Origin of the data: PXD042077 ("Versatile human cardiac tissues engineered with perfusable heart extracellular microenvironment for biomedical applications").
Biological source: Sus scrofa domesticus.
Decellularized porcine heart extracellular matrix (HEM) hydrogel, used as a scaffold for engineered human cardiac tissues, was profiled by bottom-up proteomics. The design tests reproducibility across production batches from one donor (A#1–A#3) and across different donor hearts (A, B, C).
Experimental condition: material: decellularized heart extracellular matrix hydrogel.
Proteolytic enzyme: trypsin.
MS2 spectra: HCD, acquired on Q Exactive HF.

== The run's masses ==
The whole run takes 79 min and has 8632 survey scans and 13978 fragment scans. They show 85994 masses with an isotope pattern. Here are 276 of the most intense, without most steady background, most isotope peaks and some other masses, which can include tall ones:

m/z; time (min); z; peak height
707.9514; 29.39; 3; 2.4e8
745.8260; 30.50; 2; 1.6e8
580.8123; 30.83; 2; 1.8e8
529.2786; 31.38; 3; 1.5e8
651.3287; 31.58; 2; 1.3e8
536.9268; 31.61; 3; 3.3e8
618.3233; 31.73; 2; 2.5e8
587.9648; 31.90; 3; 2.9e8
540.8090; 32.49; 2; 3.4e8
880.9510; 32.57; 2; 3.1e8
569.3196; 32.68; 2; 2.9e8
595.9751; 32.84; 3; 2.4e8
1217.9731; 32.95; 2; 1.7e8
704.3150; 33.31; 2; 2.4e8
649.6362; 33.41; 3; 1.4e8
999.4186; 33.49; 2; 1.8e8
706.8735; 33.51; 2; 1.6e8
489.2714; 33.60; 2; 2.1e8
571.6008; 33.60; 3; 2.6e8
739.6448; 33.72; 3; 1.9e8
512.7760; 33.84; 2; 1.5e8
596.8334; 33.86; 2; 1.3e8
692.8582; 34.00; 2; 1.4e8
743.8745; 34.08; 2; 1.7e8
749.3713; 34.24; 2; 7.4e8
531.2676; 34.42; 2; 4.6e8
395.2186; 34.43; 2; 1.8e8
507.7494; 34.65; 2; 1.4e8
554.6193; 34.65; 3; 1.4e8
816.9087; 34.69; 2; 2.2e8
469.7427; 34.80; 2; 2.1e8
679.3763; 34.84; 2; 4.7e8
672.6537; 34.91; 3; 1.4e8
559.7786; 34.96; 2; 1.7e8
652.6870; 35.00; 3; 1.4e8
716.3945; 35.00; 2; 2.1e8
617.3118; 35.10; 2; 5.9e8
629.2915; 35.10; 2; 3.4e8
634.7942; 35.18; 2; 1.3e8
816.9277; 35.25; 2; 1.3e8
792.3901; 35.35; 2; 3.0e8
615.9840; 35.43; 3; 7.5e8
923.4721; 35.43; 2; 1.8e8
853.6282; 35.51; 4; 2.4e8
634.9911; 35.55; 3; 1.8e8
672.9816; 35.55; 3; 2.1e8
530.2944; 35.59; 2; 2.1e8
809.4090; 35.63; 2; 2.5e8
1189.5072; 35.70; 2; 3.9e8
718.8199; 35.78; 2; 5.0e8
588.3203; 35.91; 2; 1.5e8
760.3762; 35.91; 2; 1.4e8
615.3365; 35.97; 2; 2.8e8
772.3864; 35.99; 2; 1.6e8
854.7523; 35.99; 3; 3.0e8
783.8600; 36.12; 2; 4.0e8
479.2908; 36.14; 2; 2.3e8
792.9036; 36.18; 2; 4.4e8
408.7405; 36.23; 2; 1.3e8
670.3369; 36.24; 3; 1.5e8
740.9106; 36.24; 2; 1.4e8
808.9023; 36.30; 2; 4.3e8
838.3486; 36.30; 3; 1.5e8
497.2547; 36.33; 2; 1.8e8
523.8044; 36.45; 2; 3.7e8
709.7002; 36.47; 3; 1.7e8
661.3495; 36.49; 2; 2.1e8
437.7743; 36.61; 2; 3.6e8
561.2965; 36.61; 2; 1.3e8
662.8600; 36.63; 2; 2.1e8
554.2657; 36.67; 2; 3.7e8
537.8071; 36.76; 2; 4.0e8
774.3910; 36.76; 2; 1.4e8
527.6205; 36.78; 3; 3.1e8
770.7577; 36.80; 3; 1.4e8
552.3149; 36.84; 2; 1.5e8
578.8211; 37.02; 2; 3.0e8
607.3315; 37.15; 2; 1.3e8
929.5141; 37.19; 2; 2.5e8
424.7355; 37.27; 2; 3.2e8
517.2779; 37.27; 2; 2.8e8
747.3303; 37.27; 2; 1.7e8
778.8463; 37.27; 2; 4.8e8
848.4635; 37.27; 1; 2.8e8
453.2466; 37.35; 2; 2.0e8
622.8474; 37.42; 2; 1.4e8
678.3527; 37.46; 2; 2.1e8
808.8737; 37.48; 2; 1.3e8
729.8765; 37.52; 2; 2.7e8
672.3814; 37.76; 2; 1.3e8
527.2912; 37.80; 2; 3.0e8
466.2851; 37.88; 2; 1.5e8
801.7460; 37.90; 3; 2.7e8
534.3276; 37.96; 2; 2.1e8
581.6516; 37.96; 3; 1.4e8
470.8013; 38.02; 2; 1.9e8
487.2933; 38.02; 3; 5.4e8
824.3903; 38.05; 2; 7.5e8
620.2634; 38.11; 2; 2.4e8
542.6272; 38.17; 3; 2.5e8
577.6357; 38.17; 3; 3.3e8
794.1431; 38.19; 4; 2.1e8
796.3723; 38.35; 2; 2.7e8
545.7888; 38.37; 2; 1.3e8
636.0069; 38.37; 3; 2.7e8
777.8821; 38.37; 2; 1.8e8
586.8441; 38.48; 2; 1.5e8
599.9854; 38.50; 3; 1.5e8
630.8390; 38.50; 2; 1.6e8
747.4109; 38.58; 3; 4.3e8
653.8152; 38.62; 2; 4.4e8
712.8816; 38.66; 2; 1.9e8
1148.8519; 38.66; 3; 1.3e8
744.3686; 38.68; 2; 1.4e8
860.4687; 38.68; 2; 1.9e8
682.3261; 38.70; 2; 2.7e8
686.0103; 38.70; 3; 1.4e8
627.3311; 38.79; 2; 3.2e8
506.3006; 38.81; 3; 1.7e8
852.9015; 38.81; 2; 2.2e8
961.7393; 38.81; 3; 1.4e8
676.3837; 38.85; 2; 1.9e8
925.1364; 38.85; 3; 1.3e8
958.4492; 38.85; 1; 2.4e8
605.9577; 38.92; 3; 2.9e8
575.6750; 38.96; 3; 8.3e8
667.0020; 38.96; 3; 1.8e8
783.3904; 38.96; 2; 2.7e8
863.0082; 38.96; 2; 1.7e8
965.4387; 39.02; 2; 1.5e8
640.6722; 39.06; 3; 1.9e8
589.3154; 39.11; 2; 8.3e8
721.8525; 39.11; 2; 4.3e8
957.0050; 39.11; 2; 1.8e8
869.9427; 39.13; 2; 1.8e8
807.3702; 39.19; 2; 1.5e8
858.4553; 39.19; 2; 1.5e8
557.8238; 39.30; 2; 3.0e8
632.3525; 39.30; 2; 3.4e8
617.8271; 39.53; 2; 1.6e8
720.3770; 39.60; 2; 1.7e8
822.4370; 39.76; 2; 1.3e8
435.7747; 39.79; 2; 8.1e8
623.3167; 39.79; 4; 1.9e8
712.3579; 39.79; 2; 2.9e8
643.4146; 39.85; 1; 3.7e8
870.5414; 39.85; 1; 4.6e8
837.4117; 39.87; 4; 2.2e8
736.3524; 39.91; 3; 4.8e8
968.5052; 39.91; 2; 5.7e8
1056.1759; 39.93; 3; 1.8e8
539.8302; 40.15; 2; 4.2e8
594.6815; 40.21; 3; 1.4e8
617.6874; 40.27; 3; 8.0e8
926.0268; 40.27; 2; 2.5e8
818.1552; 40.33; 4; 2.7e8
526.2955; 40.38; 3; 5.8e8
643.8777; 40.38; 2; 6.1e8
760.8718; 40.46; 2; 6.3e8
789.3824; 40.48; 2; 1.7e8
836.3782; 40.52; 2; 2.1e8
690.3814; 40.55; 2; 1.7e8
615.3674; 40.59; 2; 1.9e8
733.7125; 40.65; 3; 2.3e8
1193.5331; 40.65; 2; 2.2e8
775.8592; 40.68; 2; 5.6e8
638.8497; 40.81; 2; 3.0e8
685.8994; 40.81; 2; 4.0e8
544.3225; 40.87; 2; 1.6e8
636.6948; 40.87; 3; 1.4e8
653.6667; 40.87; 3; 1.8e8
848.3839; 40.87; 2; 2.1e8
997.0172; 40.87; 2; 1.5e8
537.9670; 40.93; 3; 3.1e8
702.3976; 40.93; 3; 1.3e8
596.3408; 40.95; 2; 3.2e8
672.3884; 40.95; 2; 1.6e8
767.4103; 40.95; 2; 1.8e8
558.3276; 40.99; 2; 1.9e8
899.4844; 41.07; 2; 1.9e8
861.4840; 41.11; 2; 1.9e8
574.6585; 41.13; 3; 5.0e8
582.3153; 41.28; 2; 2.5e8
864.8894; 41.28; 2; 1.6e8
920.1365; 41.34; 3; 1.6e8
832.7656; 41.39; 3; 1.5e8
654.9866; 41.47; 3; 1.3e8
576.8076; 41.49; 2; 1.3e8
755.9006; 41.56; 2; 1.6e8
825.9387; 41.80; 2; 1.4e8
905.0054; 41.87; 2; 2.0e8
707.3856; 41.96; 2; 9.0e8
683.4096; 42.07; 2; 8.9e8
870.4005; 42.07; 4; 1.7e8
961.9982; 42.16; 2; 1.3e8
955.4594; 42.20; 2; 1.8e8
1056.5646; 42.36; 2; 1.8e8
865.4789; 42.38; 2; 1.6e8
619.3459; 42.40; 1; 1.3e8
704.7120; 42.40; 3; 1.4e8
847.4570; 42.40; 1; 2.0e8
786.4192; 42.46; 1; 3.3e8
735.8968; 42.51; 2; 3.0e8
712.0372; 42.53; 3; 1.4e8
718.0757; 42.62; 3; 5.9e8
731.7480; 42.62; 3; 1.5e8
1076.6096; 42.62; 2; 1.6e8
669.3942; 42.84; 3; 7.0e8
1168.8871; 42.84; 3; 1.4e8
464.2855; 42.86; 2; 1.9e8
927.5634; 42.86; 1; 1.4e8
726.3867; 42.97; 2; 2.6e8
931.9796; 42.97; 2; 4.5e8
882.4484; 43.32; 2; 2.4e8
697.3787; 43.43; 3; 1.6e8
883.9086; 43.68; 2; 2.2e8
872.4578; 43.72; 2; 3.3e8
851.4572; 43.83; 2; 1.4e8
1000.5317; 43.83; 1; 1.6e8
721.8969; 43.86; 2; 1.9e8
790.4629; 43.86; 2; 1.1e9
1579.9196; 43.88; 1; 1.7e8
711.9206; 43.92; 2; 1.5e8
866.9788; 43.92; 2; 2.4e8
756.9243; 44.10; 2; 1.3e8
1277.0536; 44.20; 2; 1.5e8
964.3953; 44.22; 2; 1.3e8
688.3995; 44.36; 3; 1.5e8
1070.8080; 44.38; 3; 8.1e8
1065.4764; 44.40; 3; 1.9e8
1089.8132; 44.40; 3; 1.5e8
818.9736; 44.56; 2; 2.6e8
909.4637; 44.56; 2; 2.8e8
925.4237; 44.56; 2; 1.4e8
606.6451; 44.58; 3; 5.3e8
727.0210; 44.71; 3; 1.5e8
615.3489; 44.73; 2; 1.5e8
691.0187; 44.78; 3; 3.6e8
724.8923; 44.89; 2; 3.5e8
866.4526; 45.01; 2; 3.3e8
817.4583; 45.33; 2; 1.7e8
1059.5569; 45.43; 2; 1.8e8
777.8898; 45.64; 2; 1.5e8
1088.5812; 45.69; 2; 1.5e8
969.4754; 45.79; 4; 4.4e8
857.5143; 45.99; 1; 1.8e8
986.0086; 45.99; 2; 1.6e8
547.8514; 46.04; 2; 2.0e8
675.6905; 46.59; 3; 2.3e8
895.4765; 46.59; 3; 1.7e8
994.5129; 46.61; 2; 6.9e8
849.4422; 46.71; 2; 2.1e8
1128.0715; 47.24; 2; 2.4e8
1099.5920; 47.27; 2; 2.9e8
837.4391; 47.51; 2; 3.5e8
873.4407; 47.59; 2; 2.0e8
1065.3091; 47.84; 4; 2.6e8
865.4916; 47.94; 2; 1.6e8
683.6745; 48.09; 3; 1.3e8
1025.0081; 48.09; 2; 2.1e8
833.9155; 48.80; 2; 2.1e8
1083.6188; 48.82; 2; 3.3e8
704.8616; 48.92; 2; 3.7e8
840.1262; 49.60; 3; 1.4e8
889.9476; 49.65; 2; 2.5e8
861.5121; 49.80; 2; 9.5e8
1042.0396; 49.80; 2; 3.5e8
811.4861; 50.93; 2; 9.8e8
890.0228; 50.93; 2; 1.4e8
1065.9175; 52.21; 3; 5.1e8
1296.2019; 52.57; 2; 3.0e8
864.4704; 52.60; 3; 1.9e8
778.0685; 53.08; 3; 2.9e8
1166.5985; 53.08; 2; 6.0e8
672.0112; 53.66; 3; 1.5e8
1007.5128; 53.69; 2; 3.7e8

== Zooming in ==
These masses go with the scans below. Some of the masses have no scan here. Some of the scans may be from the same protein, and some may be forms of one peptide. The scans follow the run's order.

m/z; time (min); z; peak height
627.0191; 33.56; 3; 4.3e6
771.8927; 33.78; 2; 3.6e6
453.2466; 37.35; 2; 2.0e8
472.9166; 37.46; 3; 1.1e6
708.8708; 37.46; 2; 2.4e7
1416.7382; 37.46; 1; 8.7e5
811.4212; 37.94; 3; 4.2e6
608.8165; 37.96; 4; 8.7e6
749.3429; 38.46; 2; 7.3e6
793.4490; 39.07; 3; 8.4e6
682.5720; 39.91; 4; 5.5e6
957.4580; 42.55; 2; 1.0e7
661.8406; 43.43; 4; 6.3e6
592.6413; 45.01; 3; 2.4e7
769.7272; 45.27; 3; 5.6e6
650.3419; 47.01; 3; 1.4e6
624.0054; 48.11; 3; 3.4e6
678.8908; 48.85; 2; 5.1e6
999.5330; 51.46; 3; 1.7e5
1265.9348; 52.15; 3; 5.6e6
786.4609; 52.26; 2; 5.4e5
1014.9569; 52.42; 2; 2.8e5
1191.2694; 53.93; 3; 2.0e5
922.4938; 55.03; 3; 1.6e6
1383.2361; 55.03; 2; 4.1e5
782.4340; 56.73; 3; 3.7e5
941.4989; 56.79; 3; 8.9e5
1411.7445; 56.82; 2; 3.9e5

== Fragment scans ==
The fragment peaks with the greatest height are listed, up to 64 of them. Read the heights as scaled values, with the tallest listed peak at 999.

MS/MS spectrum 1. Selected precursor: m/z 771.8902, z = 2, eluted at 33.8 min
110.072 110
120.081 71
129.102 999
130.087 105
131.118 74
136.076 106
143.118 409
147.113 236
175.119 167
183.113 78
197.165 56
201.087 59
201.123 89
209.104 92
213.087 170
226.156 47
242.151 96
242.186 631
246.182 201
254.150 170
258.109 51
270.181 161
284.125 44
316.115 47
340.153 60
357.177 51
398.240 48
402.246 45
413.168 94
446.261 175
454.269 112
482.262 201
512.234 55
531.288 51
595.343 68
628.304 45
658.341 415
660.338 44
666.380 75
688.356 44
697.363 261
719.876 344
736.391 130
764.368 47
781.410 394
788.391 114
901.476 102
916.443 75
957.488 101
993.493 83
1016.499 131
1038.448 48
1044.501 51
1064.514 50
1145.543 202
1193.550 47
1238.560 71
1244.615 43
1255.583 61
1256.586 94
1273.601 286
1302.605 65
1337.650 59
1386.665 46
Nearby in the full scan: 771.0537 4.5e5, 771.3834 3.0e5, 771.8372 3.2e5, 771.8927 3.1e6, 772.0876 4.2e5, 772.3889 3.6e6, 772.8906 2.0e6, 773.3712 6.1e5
Suggested sequence: [Carbamidomethyl]-VLQEDLEQEQVR [55%]
Source protein: Dystrophin (DMD, Q5GN48), if the peptide is right
Interpreted peaks: 129.102 a1, 175.119 y1, 242.186 a2, 270.181 b2, 357.177 int. EQV, 398.240 b3, 402.246 y3, 531.288 y4, 628.304 y10-18(2+), 788.391 y6, 901.476 y7, 1016.499 y8, 1145.543 y9, 1255.583 y10-18, 1256.586 y10-17, 1273.601 y10

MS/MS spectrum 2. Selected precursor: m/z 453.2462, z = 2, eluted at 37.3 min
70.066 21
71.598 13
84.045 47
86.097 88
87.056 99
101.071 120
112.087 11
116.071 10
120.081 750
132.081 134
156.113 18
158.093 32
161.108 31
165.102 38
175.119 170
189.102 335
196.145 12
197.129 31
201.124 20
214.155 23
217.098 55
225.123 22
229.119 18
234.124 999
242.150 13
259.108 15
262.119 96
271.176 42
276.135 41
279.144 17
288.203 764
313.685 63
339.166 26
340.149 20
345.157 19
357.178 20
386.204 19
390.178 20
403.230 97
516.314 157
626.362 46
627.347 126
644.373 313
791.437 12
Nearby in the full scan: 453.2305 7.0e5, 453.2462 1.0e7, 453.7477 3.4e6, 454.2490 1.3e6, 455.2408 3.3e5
Suggested sequence: FNQLDLR [70%]
Interpreted peaks: 84.045 immonium Q-17, 86.097 immonium L/I, 87.056 immonium N, 101.071 immonium Q, 112.087 immonium R-17, 120.081 immonium F, 158.093 y1-17, 175.119 y1, 201.124 int. LD-28, 214.155 int. QL-28, 229.119 int. LD, 234.124 a2, 242.150 int. QL, 262.119 b2, 271.176 y2-17, 288.203 y2, 313.685 y5-18(2+), 357.178 int. QLD, 386.204 y3-17, 390.178 b3, 403.230 y3, 516.314 y4, 626.362 y5-18, 627.347 y5-17, 644.373 y5

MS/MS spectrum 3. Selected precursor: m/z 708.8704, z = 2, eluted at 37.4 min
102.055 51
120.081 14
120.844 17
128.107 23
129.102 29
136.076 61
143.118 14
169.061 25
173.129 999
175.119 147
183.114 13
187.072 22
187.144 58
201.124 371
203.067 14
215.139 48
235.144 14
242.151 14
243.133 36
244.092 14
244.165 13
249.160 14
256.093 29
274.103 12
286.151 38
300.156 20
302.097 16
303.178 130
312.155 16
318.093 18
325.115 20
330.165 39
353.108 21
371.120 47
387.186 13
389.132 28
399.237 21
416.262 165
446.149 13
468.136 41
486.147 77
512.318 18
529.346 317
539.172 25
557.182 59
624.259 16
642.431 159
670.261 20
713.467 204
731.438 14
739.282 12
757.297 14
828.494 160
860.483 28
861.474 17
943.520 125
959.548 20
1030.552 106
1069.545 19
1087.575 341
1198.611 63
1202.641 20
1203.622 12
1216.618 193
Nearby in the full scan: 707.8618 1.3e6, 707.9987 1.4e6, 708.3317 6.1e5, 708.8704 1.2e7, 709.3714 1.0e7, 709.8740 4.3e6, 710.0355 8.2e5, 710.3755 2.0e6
Suggested sequence: SLEGSDDAILLQR [99%]
Source protein: Dystrophin (DMD, Q5GN48)
Interpreted peaks: 102.055 immonium E, 169.061 int. EG-18, 173.129 a2, 175.119 y1, 183.114 b2-18, 187.072 int. EG, 201.124 b2, 203.067 int. SD, 242.151 int. LQ, 243.133 int. LE, 256.093 int. EGS-18, 274.103 int. EGS, 286.151 y2-17, 300.156 int. LEG, 302.097 int. DDA, 303.178 y2, 312.155 b3-18, 318.093 int. SDD, 330.165 b3, 387.186 b4, 389.132 int. EGSD, 399.237 y3-17, 416.262 y3, 512.318 y4-17, 529.346 y4, 642.431 y5, 713.467 y6, 757.297 b8-18, 828.494 y7, 943.520 y8, 1030.552 y9, 1087.575 y10, 1198.611 y11-18, 1216.618 y11
Further peaks fit a co-eluting peptide: TINEVETQILTR [z=2] - 215.139 b2, 731.438 y6, 860.483 y7, 959.548 y8, 1202.641 y10

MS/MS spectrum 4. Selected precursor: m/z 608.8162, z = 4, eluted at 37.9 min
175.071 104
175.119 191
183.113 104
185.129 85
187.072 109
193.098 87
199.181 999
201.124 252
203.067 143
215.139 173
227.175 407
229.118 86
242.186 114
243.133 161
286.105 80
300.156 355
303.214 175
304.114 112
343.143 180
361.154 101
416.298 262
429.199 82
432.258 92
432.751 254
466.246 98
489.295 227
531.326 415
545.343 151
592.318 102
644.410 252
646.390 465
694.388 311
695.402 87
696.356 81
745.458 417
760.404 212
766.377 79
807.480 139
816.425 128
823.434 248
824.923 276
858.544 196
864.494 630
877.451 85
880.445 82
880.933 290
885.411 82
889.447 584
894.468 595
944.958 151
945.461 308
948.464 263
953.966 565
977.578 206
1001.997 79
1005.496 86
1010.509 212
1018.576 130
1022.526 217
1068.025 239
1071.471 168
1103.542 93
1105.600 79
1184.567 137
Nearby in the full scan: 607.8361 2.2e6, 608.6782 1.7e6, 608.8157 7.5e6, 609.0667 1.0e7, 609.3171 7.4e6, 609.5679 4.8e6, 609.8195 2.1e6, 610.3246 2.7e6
Suggested sequence: ILADLEEENRNLQAEYDRLK [99%]
Source protein: Dystrophin (DMD, Q5GN48)
Interpreted peaks: 185.129 int. LA, 187.072 int. AD, 199.181 a2, 201.124 int. DL-28, 215.139 int. LE-28, 227.175 b2, 229.118 int. DL, 242.186 y2-18, 243.133 int. LE, 300.156 int. LAD, 416.298 y3, 429.199 int. ADLE, 531.326 y4, 694.388 y5, 760.404 y12(2+), 823.434 y6, 824.923 y13(2+), 880.445 y14-18(2+), 880.933 y14-17(2+), 889.447 y14(2+), 894.468 y7, 944.958 y15-18(2+), 945.461 y15-17(2+), 953.966 y15(2+), 1001.997 y16-17(2+), 1005.496 y8-17, 1010.509 y16(2+), 1022.526 y8, 1068.025 y17(2+), 1103.542 y18(2+)

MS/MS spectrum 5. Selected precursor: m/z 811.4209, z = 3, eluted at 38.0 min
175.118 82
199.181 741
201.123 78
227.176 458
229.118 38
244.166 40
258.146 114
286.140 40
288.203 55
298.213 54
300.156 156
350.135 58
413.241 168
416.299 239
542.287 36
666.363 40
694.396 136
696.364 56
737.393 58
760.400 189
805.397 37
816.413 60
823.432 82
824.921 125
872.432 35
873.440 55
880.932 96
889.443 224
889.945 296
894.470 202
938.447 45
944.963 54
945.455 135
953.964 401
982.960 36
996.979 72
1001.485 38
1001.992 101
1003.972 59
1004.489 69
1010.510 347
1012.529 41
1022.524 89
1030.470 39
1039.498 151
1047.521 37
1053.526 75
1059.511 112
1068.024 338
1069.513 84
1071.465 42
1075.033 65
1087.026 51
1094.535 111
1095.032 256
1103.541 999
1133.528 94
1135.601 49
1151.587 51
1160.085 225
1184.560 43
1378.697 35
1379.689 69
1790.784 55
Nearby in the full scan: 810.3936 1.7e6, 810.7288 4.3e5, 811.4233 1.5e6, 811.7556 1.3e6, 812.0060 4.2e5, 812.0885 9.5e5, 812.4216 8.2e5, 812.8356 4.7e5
The same neutral mass as scan 4, at another charge and at about the same time. The peaks in common include that scan's y8, y12(2+), y13(2+), y14(2+), y15(2+), y16(2+), y17(2+) and y18(2+).
Suggested sequence: ILADLEEENRNLQAEYDRLK [99%]
Source protein: Dystrophin (DMD, Q5GN48)
Interpreted peaks: 199.181 a2, 201.123 int. DL-28, 227.176 b2, 229.118 int. DL, 298.213 b3, 300.156 int. LAD, 413.241 b4, 416.299 y3, 694.396 y5, 760.400 y12(2+), 816.413 y13-17(2+), 823.432 y6, 824.921 y13(2+), 880.932 y14-17(2+), 889.443 y14(2+), 889.945 y14(2+)+i, 894.470 y7, 944.963 y15-18(2+), 945.455 y15-17(2+), 953.964 y15(2+), 1001.485 y16-18(2+), 1001.992 y16-17(2+), 1010.510 y16(2+), 1022.524 y8, 1059.511 y17-17(2+), 1068.024 y17(2+), 1087.026 b18(2+), 1094.535 y18-18(2+), 1095.032 y18-17(2+), 1103.541 y18(2+), 1135.601 y9, 1151.587 y19-17(2+), 1160.085 y19(2+)

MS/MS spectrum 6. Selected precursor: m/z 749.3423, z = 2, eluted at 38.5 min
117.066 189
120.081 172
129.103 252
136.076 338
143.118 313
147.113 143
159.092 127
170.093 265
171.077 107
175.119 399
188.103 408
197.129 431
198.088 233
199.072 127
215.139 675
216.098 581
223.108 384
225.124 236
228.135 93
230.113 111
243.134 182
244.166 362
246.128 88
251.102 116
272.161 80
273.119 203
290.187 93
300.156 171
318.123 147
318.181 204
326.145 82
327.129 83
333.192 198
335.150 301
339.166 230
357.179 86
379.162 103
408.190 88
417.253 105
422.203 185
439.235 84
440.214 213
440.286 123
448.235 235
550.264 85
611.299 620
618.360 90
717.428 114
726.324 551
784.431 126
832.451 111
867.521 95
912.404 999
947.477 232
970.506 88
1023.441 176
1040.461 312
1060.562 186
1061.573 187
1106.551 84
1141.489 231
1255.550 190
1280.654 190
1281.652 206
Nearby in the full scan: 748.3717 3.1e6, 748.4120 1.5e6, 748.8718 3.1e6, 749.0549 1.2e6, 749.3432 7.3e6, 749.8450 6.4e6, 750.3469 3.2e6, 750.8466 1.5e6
Suggested sequence: ELNTQWDYIC[Carbamidomethyl]R [99%]
Source protein: Dystrophin (DMD, Q5GN48)
Interpreted peaks: 136.076 immonium Y, 159.092 immonium W, 175.119 y1, 188.103 int. NT-28, 198.088 int. NT-18, 215.139 a2, 216.098 int. NT, 225.124 b2-18, 228.135 int. LN, 230.113 int. TQ, 243.134 b2, 318.123 y2-17, 335.150 y2, 339.166 b3-18, 357.179 b3, 440.214 b4-18, 448.235 y3, 611.299 y4, 726.324 y5, 912.404 y6, 1023.441 y7-17, 1040.461 y7, 1255.550 y9

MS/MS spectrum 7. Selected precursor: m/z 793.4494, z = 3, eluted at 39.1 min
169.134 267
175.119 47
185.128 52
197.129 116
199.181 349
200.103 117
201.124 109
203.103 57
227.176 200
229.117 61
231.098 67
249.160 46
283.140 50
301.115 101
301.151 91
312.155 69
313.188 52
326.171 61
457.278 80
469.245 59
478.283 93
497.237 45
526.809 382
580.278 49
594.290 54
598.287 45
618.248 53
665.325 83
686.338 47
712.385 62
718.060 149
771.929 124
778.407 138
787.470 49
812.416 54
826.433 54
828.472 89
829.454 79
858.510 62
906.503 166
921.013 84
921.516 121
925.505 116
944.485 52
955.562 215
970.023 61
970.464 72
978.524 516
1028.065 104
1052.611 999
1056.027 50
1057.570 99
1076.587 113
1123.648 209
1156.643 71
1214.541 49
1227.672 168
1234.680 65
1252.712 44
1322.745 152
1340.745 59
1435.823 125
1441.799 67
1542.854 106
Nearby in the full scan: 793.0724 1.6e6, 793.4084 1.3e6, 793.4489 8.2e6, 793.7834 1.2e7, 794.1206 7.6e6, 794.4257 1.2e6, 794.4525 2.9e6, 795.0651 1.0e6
Suggested sequence: LLTESVNSVIAQAPPAAQEALKK [90%]
Source protein: Dystrophin (DMD, Q5GN48)
Interpreted peaks: 185.128 int. IA, 199.181 a2, 200.103 int. AQ, 203.103 int. TE-28, 227.176 b2, 231.098 int. TE, 283.140 int. SVN-18, 301.151 int. SVN, 313.188 int. IAQ, 478.283 y9(2+), 497.237 int. PAAQE, 526.809 y10(2+), 594.290 int. PPAAQE, 718.060 y21(3+), 787.470 y7, 826.433 b8-18, 858.510 y8, 925.505 b9-18, 955.562 y9, 1052.611 y10, 1076.587 y21(2+), 1123.648 y11, 1234.680 y12-17, 1322.745 y13, 1435.823 y14
Further peaks fit a co-eluting peptide: IDPVNGQITTIAVLDRESPNVK [z=3] - 229.117 b2, 326.171 b3, 457.278 y4, 829.454 y7, 944.485 y8, 1057.570 y9, 1227.672 y11, 1441.799 y13, 1542.854 y14

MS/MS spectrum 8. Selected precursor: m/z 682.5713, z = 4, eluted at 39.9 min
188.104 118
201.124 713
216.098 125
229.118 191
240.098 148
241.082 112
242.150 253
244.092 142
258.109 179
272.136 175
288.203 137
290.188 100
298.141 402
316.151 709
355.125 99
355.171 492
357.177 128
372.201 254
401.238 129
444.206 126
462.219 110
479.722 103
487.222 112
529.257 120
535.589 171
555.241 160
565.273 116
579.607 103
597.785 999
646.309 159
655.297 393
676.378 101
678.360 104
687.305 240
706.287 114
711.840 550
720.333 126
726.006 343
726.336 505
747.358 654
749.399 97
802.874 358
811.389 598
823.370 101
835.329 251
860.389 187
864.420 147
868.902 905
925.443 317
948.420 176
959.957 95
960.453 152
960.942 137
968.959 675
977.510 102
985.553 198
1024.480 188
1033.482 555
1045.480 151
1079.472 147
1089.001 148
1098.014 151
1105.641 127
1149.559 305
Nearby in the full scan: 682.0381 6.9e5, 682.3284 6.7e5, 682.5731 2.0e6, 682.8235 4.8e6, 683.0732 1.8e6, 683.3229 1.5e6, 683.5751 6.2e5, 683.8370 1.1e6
Suggested sequence: no peptide assigned

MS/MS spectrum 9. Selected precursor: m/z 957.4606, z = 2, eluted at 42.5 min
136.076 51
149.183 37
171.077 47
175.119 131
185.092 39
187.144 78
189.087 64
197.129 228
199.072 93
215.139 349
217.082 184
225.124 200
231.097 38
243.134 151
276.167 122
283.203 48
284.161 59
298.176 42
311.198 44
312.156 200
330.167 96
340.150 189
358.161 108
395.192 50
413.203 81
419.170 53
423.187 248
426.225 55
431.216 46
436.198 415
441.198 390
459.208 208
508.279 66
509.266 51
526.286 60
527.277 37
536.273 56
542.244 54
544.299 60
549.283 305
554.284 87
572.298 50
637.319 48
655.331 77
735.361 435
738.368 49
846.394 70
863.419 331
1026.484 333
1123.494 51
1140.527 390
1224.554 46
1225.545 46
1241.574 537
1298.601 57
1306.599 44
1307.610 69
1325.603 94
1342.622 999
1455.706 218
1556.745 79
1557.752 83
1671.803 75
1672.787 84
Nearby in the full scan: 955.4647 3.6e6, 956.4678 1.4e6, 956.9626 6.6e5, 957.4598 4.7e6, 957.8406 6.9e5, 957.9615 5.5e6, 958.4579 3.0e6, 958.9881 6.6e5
Suggested sequence: ELDTLTTNYQWLC[Carbamidomethyl]TR [99%]
Source protein: Dystrophin (DMD, Q5GN48)
Interpreted peaks: 136.076 immonium Y, 175.119 y1, 189.087 int. DT-28, 199.072 int. DT-18, 215.139 a2, 217.082 int. DT, 225.124 b2-18, 243.134 b2, 276.167 y2, 330.167 a3, 340.150 b3-18, 358.161 b3, 419.170 y3-17, 431.216 a4, 436.198 y3, 441.198 b4-18, 459.208 b4, 544.299 a5, 549.283 y4, 554.284 b5-18, 572.298 b5, 655.331 b6-18, 735.361 y5, 846.394 y6-17, 863.419 y6, 1026.484 y7, 1123.494 y8-17, 1140.527 y8, 1224.554 y9-17, 1241.574 y9, 1325.603 y10-17, 1342.622 y10, 1455.706 y11, 1556.745 y12, 1557.752 y12+i

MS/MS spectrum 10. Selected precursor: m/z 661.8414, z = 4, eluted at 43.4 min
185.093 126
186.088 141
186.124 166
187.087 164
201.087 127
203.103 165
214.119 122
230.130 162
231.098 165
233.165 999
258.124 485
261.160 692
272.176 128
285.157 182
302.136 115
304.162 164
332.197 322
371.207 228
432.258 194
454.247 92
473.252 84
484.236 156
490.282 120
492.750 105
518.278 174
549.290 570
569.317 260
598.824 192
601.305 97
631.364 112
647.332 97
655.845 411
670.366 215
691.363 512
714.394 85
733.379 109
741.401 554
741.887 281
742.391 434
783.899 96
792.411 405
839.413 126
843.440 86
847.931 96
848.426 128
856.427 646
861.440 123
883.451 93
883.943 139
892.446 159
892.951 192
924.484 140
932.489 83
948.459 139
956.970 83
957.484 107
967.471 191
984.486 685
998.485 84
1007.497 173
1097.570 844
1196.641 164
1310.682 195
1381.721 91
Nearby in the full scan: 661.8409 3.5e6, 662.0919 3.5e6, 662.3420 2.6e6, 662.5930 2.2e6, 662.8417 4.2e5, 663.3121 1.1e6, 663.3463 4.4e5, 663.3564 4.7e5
Suggested sequence: FLAWLTEAETTANVLQDATHKER [99%]
Source protein: Dystrophin (DMD, Q5GN48)
Interpreted peaks: 185.093 int. TT-18, 186.088 int. AN, 186.124 int. NV-28, 201.087 int. EA, 203.103 int. TT, 214.119 int. NV, 230.130 int. AW-28, 231.098 int. TE, 233.165 a2, 258.124 int. AW, 261.160 b2, 285.157 int. ANV, 302.136 int. TEA, 304.162 y2, 332.197 b3, 371.207 y6(2+), 432.258 y3, 484.236 y8-17(2+), 490.282 a4, 492.750 y8(2+), 518.278 b4, 549.290 y9(2+), 569.317 y4, 598.824 y10(2+), 631.364 b5, 647.332 y11-17(2+), 655.845 y11(2+), 670.366 y5, 691.363 y12(2+), 714.394 b6-18, 733.379 y13-17(2+), 741.401 y6, 741.887 y13(2+), 742.391 y13(2+)+i, 783.899 y14-17(2+), 792.411 y14(2+), 843.440 b7-18, 847.931 y15-18(2+), 848.426 y15-17(2+), 856.427 y7, 883.451 y16-18(2+), 883.943 y16-17(2+), 892.446 y16(2+), 892.951 y16(2+)+i, 932.489 b8, 948.459 y17-17(2+), 956.970 y17(2+), 984.486 y8, 998.485 y18-18(2+), 1007.497 y18(2+), 1097.570 y9, 1196.641 y10, 1310.682 y11, 1381.721 y12

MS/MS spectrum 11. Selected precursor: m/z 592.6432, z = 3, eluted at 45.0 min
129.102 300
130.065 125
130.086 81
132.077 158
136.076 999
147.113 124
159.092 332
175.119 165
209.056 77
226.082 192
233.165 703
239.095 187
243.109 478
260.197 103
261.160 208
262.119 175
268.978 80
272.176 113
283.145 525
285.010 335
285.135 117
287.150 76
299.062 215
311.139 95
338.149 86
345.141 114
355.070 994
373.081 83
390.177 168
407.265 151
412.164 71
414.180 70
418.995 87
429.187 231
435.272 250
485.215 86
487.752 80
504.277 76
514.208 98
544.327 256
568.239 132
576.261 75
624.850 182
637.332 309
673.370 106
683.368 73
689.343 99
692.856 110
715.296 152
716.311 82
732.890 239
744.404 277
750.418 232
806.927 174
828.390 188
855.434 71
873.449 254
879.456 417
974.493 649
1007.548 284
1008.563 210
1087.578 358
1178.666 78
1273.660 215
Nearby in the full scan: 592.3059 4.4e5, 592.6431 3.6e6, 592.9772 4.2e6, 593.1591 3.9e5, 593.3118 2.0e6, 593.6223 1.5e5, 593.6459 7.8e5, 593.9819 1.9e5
Suggested sequence: IFNQWLTEAEHFLK [99%]
Source protein: Dystrophin (DMD, Q5GN48)
Interpreted peaks: 129.102 y1-18, 130.086 y1-17, 147.113 y1, 159.092 immonium W, 233.165 a2, 260.197 y2, 261.160 b2, 338.149 int. AEH, 390.177 int. FNQ, 407.265 y3, 414.180 int. EHF, 429.187 int. NQW, 485.215 int. AEHF, 487.752 y8(2+), 544.327 y4, 576.261 int. FNQW, 637.332 y10(2+), 673.370 y5, 689.343 b5, 692.856 y11-17(2+), 744.404 y6, 855.434 y7-18, 873.449 y7, 974.493 y8, 1087.578 y9, 1273.660 y10

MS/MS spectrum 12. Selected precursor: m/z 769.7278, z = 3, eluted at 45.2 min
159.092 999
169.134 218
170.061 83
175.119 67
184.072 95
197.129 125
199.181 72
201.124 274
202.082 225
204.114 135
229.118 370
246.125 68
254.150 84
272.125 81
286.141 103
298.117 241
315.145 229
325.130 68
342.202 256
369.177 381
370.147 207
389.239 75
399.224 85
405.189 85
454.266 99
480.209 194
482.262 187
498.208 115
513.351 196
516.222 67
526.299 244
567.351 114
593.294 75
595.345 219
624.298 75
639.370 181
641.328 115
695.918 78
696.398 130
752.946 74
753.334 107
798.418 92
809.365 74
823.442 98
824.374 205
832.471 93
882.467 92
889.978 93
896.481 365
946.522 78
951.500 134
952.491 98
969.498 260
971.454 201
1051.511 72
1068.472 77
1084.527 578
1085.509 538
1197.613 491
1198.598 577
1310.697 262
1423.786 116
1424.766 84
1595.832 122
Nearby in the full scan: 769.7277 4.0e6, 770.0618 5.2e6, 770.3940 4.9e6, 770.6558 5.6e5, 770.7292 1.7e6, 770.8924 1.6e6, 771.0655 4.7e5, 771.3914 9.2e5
Suggested sequence: [Carbamidomethyl]-GSWQPVGDLLIDSLQDHLEK [55%]
Source protein: Dystrophin (DMD, Q5GN48), if the peptide is right
Interpreted peaks: 159.092 immonium W, 169.134 int. PV-28, 184.072 b2-18, 197.129 int. PV, 201.124 int. SL, 202.082 b2, 229.118 int. DL, 254.150 int. PVG, 272.125 int. VGD, 286.141 int. GDL, 315.145 int. WQ, 342.202 int. DLL, 369.177 int. PVGD, 370.147 b3-18, 389.239 y3, 399.224 int. GDLL, 482.262 int. PVGDL, 498.208 b4-18, 516.222 b4, 526.299 y4, 595.345 int. PVGDLL, 624.298 y5-17, 641.328 y5, 798.418 y14(2+), 882.467 y7, 896.481 y16(2+), 951.500 y8-18, 969.498 y8, 1084.527 y9, 1197.613 y10, 1310.697 y11, 1423.786 y12, 1595.832 y14

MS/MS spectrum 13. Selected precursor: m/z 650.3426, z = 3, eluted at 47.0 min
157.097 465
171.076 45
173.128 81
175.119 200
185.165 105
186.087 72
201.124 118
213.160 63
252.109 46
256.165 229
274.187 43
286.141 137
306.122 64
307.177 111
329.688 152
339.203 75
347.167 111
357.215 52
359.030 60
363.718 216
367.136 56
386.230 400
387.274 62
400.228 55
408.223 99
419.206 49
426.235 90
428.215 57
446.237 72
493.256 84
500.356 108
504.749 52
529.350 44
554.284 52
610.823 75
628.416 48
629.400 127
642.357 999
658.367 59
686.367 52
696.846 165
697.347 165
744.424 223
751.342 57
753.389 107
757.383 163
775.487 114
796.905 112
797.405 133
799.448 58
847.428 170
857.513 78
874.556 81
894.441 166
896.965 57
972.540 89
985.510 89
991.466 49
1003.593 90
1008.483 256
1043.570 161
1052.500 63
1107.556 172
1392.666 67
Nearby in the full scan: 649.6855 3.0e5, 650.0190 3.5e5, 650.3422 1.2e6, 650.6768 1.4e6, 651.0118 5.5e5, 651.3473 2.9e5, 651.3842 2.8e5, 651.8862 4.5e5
Suggested sequence: no confident match

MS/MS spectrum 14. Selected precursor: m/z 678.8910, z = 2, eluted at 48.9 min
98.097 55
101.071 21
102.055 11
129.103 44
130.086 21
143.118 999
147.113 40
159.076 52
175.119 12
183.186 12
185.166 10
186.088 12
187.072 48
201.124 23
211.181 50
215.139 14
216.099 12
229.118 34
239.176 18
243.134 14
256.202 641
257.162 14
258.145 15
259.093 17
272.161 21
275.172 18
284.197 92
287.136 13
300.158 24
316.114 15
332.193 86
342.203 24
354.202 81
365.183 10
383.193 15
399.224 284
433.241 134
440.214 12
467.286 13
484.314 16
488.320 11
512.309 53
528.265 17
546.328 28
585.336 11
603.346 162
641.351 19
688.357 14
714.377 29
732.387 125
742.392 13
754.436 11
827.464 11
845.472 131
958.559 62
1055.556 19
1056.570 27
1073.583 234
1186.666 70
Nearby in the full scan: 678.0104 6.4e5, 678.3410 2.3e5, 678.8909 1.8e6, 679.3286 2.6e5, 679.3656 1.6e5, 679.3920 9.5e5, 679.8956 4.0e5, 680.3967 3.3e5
Suggested sequence: [Carbamidomethyl]-LLDLLEGLTGQK [85%]
Source protein: Dystrophin (DMD, Q5GN48)
Interpreted peaks: 101.071 immonium Q, 102.055 immonium E, 129.103 y1-18, 130.086 y1-17, 143.118 a1, 147.113 y1, 159.076 int. TG, 186.088 int. GQ, 187.072 int. EG, 201.124 int. LD-28, 215.139 int. LT, 229.118 int. LD, 243.134 int. LE, 256.202 a2, 257.162 y2-18, 258.145 y2-17, 272.161 int. GLT, 275.172 y2, 284.197 b2, 287.136 int. TGQ, 300.158 int. LEG, 332.193 y3, 342.203 int. LDL, 399.224 b3, 433.241 y4, 484.314 a4, 512.309 b4, 546.328 y5, 585.336 y6-18, 603.346 y6, 714.377 y7-18, 732.387 y7, 754.436 b6, 827.464 y8-18, 845.472 y8, 958.559 y9, 1073.583 y10, 1186.666 y11

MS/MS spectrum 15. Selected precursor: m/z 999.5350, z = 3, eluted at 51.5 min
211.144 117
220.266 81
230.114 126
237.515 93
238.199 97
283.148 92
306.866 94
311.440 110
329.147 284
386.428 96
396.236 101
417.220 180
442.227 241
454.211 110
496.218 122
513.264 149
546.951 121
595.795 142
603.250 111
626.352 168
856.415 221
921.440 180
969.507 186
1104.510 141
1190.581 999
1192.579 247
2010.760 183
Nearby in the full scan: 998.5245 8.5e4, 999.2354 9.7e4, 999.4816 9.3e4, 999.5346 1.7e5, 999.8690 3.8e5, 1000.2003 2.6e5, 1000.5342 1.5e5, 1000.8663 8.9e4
Suggested sequence: AEQLIAPGTPIQFDIVLPATEFLDQNR [60%]
Source protein: DCC-interacting protein 13-beta (APPL2, F6Q7B0), if the peptide is right
Interpreted peaks: 211.144 int. PI, 329.147 b3, 417.220 y3, 442.227 b4, 595.795 y10(2+), 626.352 b6, 921.440 y7, 1190.581 y10

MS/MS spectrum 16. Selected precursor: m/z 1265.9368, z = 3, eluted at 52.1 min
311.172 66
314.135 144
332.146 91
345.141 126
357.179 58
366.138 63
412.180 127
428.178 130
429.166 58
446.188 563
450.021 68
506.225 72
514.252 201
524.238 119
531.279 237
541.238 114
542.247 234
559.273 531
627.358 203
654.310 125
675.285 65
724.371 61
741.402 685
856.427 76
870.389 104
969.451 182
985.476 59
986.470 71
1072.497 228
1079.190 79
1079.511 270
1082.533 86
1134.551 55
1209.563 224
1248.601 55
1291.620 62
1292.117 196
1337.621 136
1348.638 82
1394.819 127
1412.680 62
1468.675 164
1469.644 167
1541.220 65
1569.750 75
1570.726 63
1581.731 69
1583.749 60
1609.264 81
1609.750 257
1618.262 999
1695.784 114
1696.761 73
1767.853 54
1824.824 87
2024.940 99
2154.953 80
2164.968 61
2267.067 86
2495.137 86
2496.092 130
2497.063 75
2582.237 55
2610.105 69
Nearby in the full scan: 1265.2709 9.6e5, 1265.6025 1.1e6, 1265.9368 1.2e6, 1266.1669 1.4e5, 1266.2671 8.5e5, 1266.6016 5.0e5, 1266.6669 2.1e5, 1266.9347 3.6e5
Suggested sequence: TTENIPGGAEEISEVLESLENLMQHSEDNPNQIR via the M+2 peak [99%]
Source protein: Dystrophin (DMD, Q5GN48)
Interpreted peaks: 314.135 b3-18, 332.146 b3, 345.141 int. TEN, 357.179 int. ENI, 412.180 int. PGGAE, 428.178 b4-18, 429.166 b4-17, 446.188 b4, 531.279 a5, 542.247 b5-17, 559.273 b5, 627.358 y5, 724.371 y6-17, 741.402 y6, 856.427 y7, 969.451 y16(2+), 985.476 y8, 986.470 y8+i, 1072.497 y9, 1209.563 y10, 1291.620 y22(2+), 1292.117 y22(2+)+i, 1337.621 y11, 1412.680 y24(2+), 1468.675 y12, 1541.220 y27(2+), 1569.750 y28(2+), 1581.731 y13, 1609.264 y29-18(2+), 1609.750 y29-17(2+), 1618.262 y29(2+), 1695.784 y14, 1824.824 y15, 2024.940 y17, 2267.067 y19, 2495.137 y21, 2582.237 y22

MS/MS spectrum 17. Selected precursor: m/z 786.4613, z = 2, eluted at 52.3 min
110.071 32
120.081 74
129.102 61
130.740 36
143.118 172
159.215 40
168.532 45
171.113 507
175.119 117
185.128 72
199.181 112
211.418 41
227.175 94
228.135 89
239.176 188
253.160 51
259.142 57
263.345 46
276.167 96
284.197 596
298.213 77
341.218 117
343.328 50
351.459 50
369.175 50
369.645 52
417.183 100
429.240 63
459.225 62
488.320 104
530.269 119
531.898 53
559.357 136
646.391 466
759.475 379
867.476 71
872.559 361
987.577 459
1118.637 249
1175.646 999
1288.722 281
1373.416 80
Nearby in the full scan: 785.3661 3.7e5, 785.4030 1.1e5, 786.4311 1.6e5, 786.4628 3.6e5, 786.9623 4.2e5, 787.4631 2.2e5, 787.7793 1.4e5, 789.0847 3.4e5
Suggested sequence: VALLGMDILSALVTR [99%]
Source protein: TOG domain-containing protein (A0A8D1H9K6)
Interpreted peaks: 143.118 a2, 171.113 b2, 175.119 y1, 185.128 int. AL, 199.181 int. LL-28, 227.175 int. LL, 259.142 y2-17, 276.167 y2, 284.197 b3, 298.213 int. ALL, 417.183 int. LGMD, 488.320 y4, 559.357 y5, 646.391 y6, 759.475 y7, 872.559 y8, 987.577 y9, 1175.646 y11, 1288.722 y12

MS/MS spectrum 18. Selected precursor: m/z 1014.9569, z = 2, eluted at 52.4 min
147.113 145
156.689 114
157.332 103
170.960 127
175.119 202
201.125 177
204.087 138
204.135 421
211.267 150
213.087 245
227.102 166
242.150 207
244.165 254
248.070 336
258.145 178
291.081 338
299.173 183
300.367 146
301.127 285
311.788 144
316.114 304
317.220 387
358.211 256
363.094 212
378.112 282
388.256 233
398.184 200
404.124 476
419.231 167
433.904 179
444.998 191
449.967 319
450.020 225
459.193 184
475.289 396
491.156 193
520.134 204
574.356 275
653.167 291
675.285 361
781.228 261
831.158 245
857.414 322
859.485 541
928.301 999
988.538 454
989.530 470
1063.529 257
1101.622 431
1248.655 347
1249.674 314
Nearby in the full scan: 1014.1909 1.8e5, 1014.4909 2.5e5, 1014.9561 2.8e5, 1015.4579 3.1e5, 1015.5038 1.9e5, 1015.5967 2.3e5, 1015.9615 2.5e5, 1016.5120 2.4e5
Suggested sequence: C[Pyro-carbamidomethyl]FSC[Carbamidomethyl]DQFIEGEVVSALGK [75%]
Source protein: Actin-binding LIM protein 2 (A0A8D1BUF0), if the peptide is right
Interpreted peaks: 147.113 y1, 204.135 y2, 242.150 int. ALG, 248.070 int. SC[Carbamidomethyl], 258.145 int. VSA, 291.081 b2, 316.114 int. EGE, 317.220 y3, 378.112 b3, 388.256 y4, 404.124 int. C[Carbamidomethyl]DQ, 475.289 y5, 491.156 int. SC[Carbamidomethyl]DQ, 520.134 b4-18, 574.356 y6, 653.167 b5, 781.228 b6, 859.485 y9, 928.301 b7, 988.538 y10, 1101.622 y11

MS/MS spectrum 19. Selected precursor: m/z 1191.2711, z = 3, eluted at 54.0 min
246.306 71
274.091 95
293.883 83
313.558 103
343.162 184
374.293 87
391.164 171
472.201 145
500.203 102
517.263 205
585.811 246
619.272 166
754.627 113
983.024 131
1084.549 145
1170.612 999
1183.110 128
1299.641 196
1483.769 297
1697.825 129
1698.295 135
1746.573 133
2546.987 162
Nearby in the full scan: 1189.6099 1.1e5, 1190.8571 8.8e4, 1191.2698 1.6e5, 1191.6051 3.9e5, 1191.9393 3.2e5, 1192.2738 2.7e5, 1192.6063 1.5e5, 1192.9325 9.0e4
Suggested sequence: DLNEFVLWLEEADNITSVALEPGNEQQLKEK [60%]
Source protein: Dystrophin (DMD, Q5GN48), if the peptide is right
Interpreted peaks: 343.162 b3, 391.164 int. NEF, 472.201 b4, 585.811 y10(2+), 619.272 b5, 1170.612 y10, 1299.641 y11, 1483.769 y13

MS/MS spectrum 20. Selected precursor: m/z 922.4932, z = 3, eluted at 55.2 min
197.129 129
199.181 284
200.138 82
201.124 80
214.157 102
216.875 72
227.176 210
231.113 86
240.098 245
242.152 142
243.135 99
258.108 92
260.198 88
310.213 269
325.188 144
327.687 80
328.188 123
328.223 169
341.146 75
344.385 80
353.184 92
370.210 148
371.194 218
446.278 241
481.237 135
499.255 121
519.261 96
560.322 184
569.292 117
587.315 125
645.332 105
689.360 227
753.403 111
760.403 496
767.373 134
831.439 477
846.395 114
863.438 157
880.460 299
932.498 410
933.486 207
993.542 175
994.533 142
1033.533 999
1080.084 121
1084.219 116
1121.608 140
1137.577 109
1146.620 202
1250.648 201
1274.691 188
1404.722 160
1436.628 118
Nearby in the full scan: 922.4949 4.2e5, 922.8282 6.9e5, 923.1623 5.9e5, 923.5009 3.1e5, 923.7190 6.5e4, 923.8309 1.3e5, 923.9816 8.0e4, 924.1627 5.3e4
Suggested sequence: IITFYNQLQQLEQITTAAENWLK [99%]
Source protein: Dystrophin (DMD, Q5GN48)
Interpreted peaks: 199.181 a2, 214.157 int. QL-28, 227.176 b2, 240.098 int. EQ-18, 242.152 int. QL, 243.135 int. LE, 258.108 int. EQ, 260.198 y2, 310.213 b3-18, 328.223 b3, 353.184 int. QLE-18, 370.210 int. QLQ, 371.194 int. QLE, 446.278 y3, 499.255 int. QQLE, 519.261 int. YNQL, 560.322 y4, 689.360 y5, 760.403 y6, 831.439 y7, 863.438 b7-17, 880.460 b7, 932.498 y8, 993.542 b8, 1033.533 y9, 1121.608 b9, 1137.577 y19-17(2+), 1146.620 y10, 1274.691 y11

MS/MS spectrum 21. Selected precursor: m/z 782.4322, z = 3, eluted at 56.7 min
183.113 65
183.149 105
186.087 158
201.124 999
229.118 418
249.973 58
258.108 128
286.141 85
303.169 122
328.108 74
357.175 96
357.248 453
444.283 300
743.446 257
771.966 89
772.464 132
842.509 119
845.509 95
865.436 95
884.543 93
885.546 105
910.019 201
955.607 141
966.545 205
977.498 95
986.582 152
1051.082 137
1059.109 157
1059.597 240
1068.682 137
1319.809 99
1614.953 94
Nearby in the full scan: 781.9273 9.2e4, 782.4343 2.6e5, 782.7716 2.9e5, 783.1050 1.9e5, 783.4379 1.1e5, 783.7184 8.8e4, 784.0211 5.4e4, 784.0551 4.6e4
Suggested sequence: DLGQLEEQLNHLLVWLSPIK [99%]
Source protein: a variant or close relative of Dystrophin (DMD, Q5GN48)
Interpreted peaks: 186.087 int. GQ, 201.124 a2, 229.118 b2, 258.108 int. EQ, 286.141 b3, 357.248 y3, 444.283 y4, 743.446 y6, 771.966 y13-18(2+), 772.464 y13-17(2+), 842.509 y7, 910.019 y15(2+), 955.607 y8, 966.545 y16(2+), 1059.109 y18(2+), 1068.682 y9, 1319.809 y11

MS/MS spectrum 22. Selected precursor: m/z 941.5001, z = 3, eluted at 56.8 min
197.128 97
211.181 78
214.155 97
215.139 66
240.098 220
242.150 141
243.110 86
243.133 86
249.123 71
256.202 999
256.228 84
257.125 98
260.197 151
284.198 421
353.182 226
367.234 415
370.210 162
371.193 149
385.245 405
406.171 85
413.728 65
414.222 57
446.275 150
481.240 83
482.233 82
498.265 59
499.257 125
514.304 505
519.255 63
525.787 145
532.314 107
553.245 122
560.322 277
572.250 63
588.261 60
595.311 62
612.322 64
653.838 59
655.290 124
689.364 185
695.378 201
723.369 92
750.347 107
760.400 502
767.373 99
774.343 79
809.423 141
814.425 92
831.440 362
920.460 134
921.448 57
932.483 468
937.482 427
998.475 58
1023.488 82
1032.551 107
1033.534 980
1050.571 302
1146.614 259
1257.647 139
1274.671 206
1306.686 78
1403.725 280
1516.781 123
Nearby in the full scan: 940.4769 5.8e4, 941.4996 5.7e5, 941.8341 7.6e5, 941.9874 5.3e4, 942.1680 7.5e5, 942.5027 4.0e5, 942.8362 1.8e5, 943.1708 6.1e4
Relative to scan 20, the neutral mass is about 57.02 Da heavier. The peaks in common include that scan's y4, y5, y6, y7, y8, y9, y10 and y11. Moved by the same mass: scan 20's b2 to 284.198, b3 to 385.245, b7 to 937.482, b8 to 1050.571.
Suggested sequence: [Carbamidomethyl]-IITFYNQLQQLEQITTAAENWLK [75%]
Source protein: Dystrophin (DMD, Q5GN48), if the peptide is right
Interpreted peaks: 197.128 int. IT-18, 214.155 int. QL-28, 215.139 int. IT, 242.150 int. QL, 243.110 int. NQ, 243.133 int. LE, 249.123 int. TF, 256.202 a2, 257.125 int. QQ, 260.197 y2, 284.198 b2, 353.182 int. QLE-18, 367.234 b3-18, 370.210 int. QLQ, 371.193 int. QLE, 385.245 b3, 406.171 int. YNQ, 446.275 y3, 498.265 int. QLQQ, 514.304 b4-18, 519.255 int. YNQL, 532.314 b4, 553.245 int. FYNQ, 560.322 y4, 689.364 y5, 695.378 b5, 760.400 y6, 809.423 b6, 831.440 y7, 920.460 b7-17, 932.483 y8, 937.482 b7, 1032.551 b8-18, 1033.534 y9, 1050.571 b8, 1146.614 y10, 1257.647 y11-17, 1274.671 y11, 1306.686 b10, 1403.725 y12

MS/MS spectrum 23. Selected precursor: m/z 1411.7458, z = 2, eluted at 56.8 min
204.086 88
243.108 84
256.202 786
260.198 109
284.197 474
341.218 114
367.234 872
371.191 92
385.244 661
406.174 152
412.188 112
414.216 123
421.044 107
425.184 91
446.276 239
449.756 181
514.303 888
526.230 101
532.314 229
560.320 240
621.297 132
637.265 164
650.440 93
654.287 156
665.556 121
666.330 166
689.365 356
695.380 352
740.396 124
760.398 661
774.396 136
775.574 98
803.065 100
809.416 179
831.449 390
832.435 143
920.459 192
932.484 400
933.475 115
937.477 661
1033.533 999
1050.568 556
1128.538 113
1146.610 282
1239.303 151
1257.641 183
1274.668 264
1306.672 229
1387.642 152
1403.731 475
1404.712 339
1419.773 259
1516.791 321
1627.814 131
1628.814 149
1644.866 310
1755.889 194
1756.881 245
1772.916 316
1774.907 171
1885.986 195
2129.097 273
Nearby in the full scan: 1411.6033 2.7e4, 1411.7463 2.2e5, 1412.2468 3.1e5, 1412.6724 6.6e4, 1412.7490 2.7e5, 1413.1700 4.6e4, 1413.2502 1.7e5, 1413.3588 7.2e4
Against scan 20, the neutral mass is about 57.02 Da heavier. Shared peaks include scan 20's y4, y5, y6, y7, y8, y9, y10 and y11. Moved by the same mass: that scan's b2 to 284.197, b3 to 385.244, b7 to 937.477, b8 to 1050.568.
Suggested sequence: [Carbamidomethyl]-IITFYNQLQQLEQITTAAENWLK [75%]
Source protein: Dystrophin (DMD, Q5GN48), if the peptide is right
Interpreted peaks: 243.108 int. NQ, 256.202 a2, 260.198 y2, 284.197 b2, 367.234 b3-18, 371.191 int. QLE, 385.244 b3, 406.174 int. YNQ, 412.188 int. TFY, 414.216 int. NWL, 425.184 int. FYN, 446.276 y3, 514.303 b4-18, 526.230 int. TFYN, 532.314 b4, 560.320 y4, 689.365 y5, 695.380 b5, 760.398 y6, 809.416 b6, 831.449 y7, 920.459 b7-17, 932.484 y8, 937.477 b7, 1033.533 y9, 1050.568 b8, 1146.610 y10, 1257.641 y11-17, 1274.668 y11, 1306.672 b10, 1403.731 y12, 1419.773 b11, 1516.791 y13, 1627.814 y14-17, 1628.814 y14-17+i, 1644.866 y14, 1755.889 y15-17, 1756.881 y15-17+i, 1772.916 y15, 1885.986 y16

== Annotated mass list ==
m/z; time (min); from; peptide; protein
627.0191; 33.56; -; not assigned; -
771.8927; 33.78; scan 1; [Carbamidomethyl]-VLQEDLEQEQVR (uncertain); DMD, if the peptide is right
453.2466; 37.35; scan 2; FNQLDLR (uncertain); -
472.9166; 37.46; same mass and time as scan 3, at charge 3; SLEGSDDAILLQR; DMD
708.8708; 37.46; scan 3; SLEGSDDAILLQR; DMD
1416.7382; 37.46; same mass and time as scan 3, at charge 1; SLEGSDDAILLQR; DMD
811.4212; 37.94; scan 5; ILADLEEENRNLQAEYDRLK; DMD
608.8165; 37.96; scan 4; ILADLEEENRNLQAEYDRLK; DMD
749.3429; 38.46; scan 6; ELNTQWDYIC[Carbamidomethyl]R; DMD
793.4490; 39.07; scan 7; LLTESVNSVIAQAPPAAQEALKK; DMD
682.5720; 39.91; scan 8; not assigned; -
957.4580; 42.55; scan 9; ELDTLTTNYQWLC[Carbamidomethyl]TR; DMD
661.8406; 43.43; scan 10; FLAWLTEAETTANVLQDATHKER; DMD
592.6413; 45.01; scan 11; IFNQWLTEAEHFLK; DMD
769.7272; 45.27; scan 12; [Carbamidomethyl]-GSWQPVGDLLIDSLQDHLEK (uncertain); DMD, if the peptide is right
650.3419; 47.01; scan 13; not assigned; -
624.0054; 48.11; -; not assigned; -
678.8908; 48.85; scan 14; [Carbamidomethyl]-LLDLLEGLTGQK; DMD
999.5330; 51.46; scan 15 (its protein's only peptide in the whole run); AEQLIAPGTPIQFDIVLPATEFLDQNR (uncertain); APPL2, if the peptide is right (rests on one peptide)
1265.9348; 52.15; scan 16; TTENIPGGAEEISEVLESLENLMQHSEDNPNQIR via the M+2 peak; DMD
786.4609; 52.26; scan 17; VALLGMDILSALVTR; TOG domain-containing protein (A0A8D1H9K6)
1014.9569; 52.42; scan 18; C[Pyro-carbamidomethyl]FSC[Carbamidomethyl]DQFIEGEVVSALGK (uncertain); Actin-binding LIM protein 2 (A0A8D1BUF0), if the peptide is right
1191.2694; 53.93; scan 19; DLNEFVLWLEEADNITSVALEPGNEQQLKEK (uncertain); DMD, if the peptide is right
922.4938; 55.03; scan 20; IITFYNQLQQLEQITTAAENWLK; DMD
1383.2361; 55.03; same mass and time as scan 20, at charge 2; IITFYNQLQQLEQITTAAENWLK; DMD
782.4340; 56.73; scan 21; DLGQLEEQLNHLLVWLSPIK; a variant or close relative of DMD
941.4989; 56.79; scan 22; [Carbamidomethyl]-IITFYNQLQQLEQITTAAENWLK (uncertain); DMD, if the peptide is right
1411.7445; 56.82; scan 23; [Carbamidomethyl]-IITFYNQLQQLEQITTAAENWLK (uncertain); DMD, if the peptide is right

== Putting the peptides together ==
- Scans 3, 4, 5, 6, 7, 9, 10, 11, 14, 16, 20 and 21: 11 peptides of Dystrophin (DMD, Q5GN48) or of its close relatives. Scans 1, 12, 19, 22 and 23 may belong here too.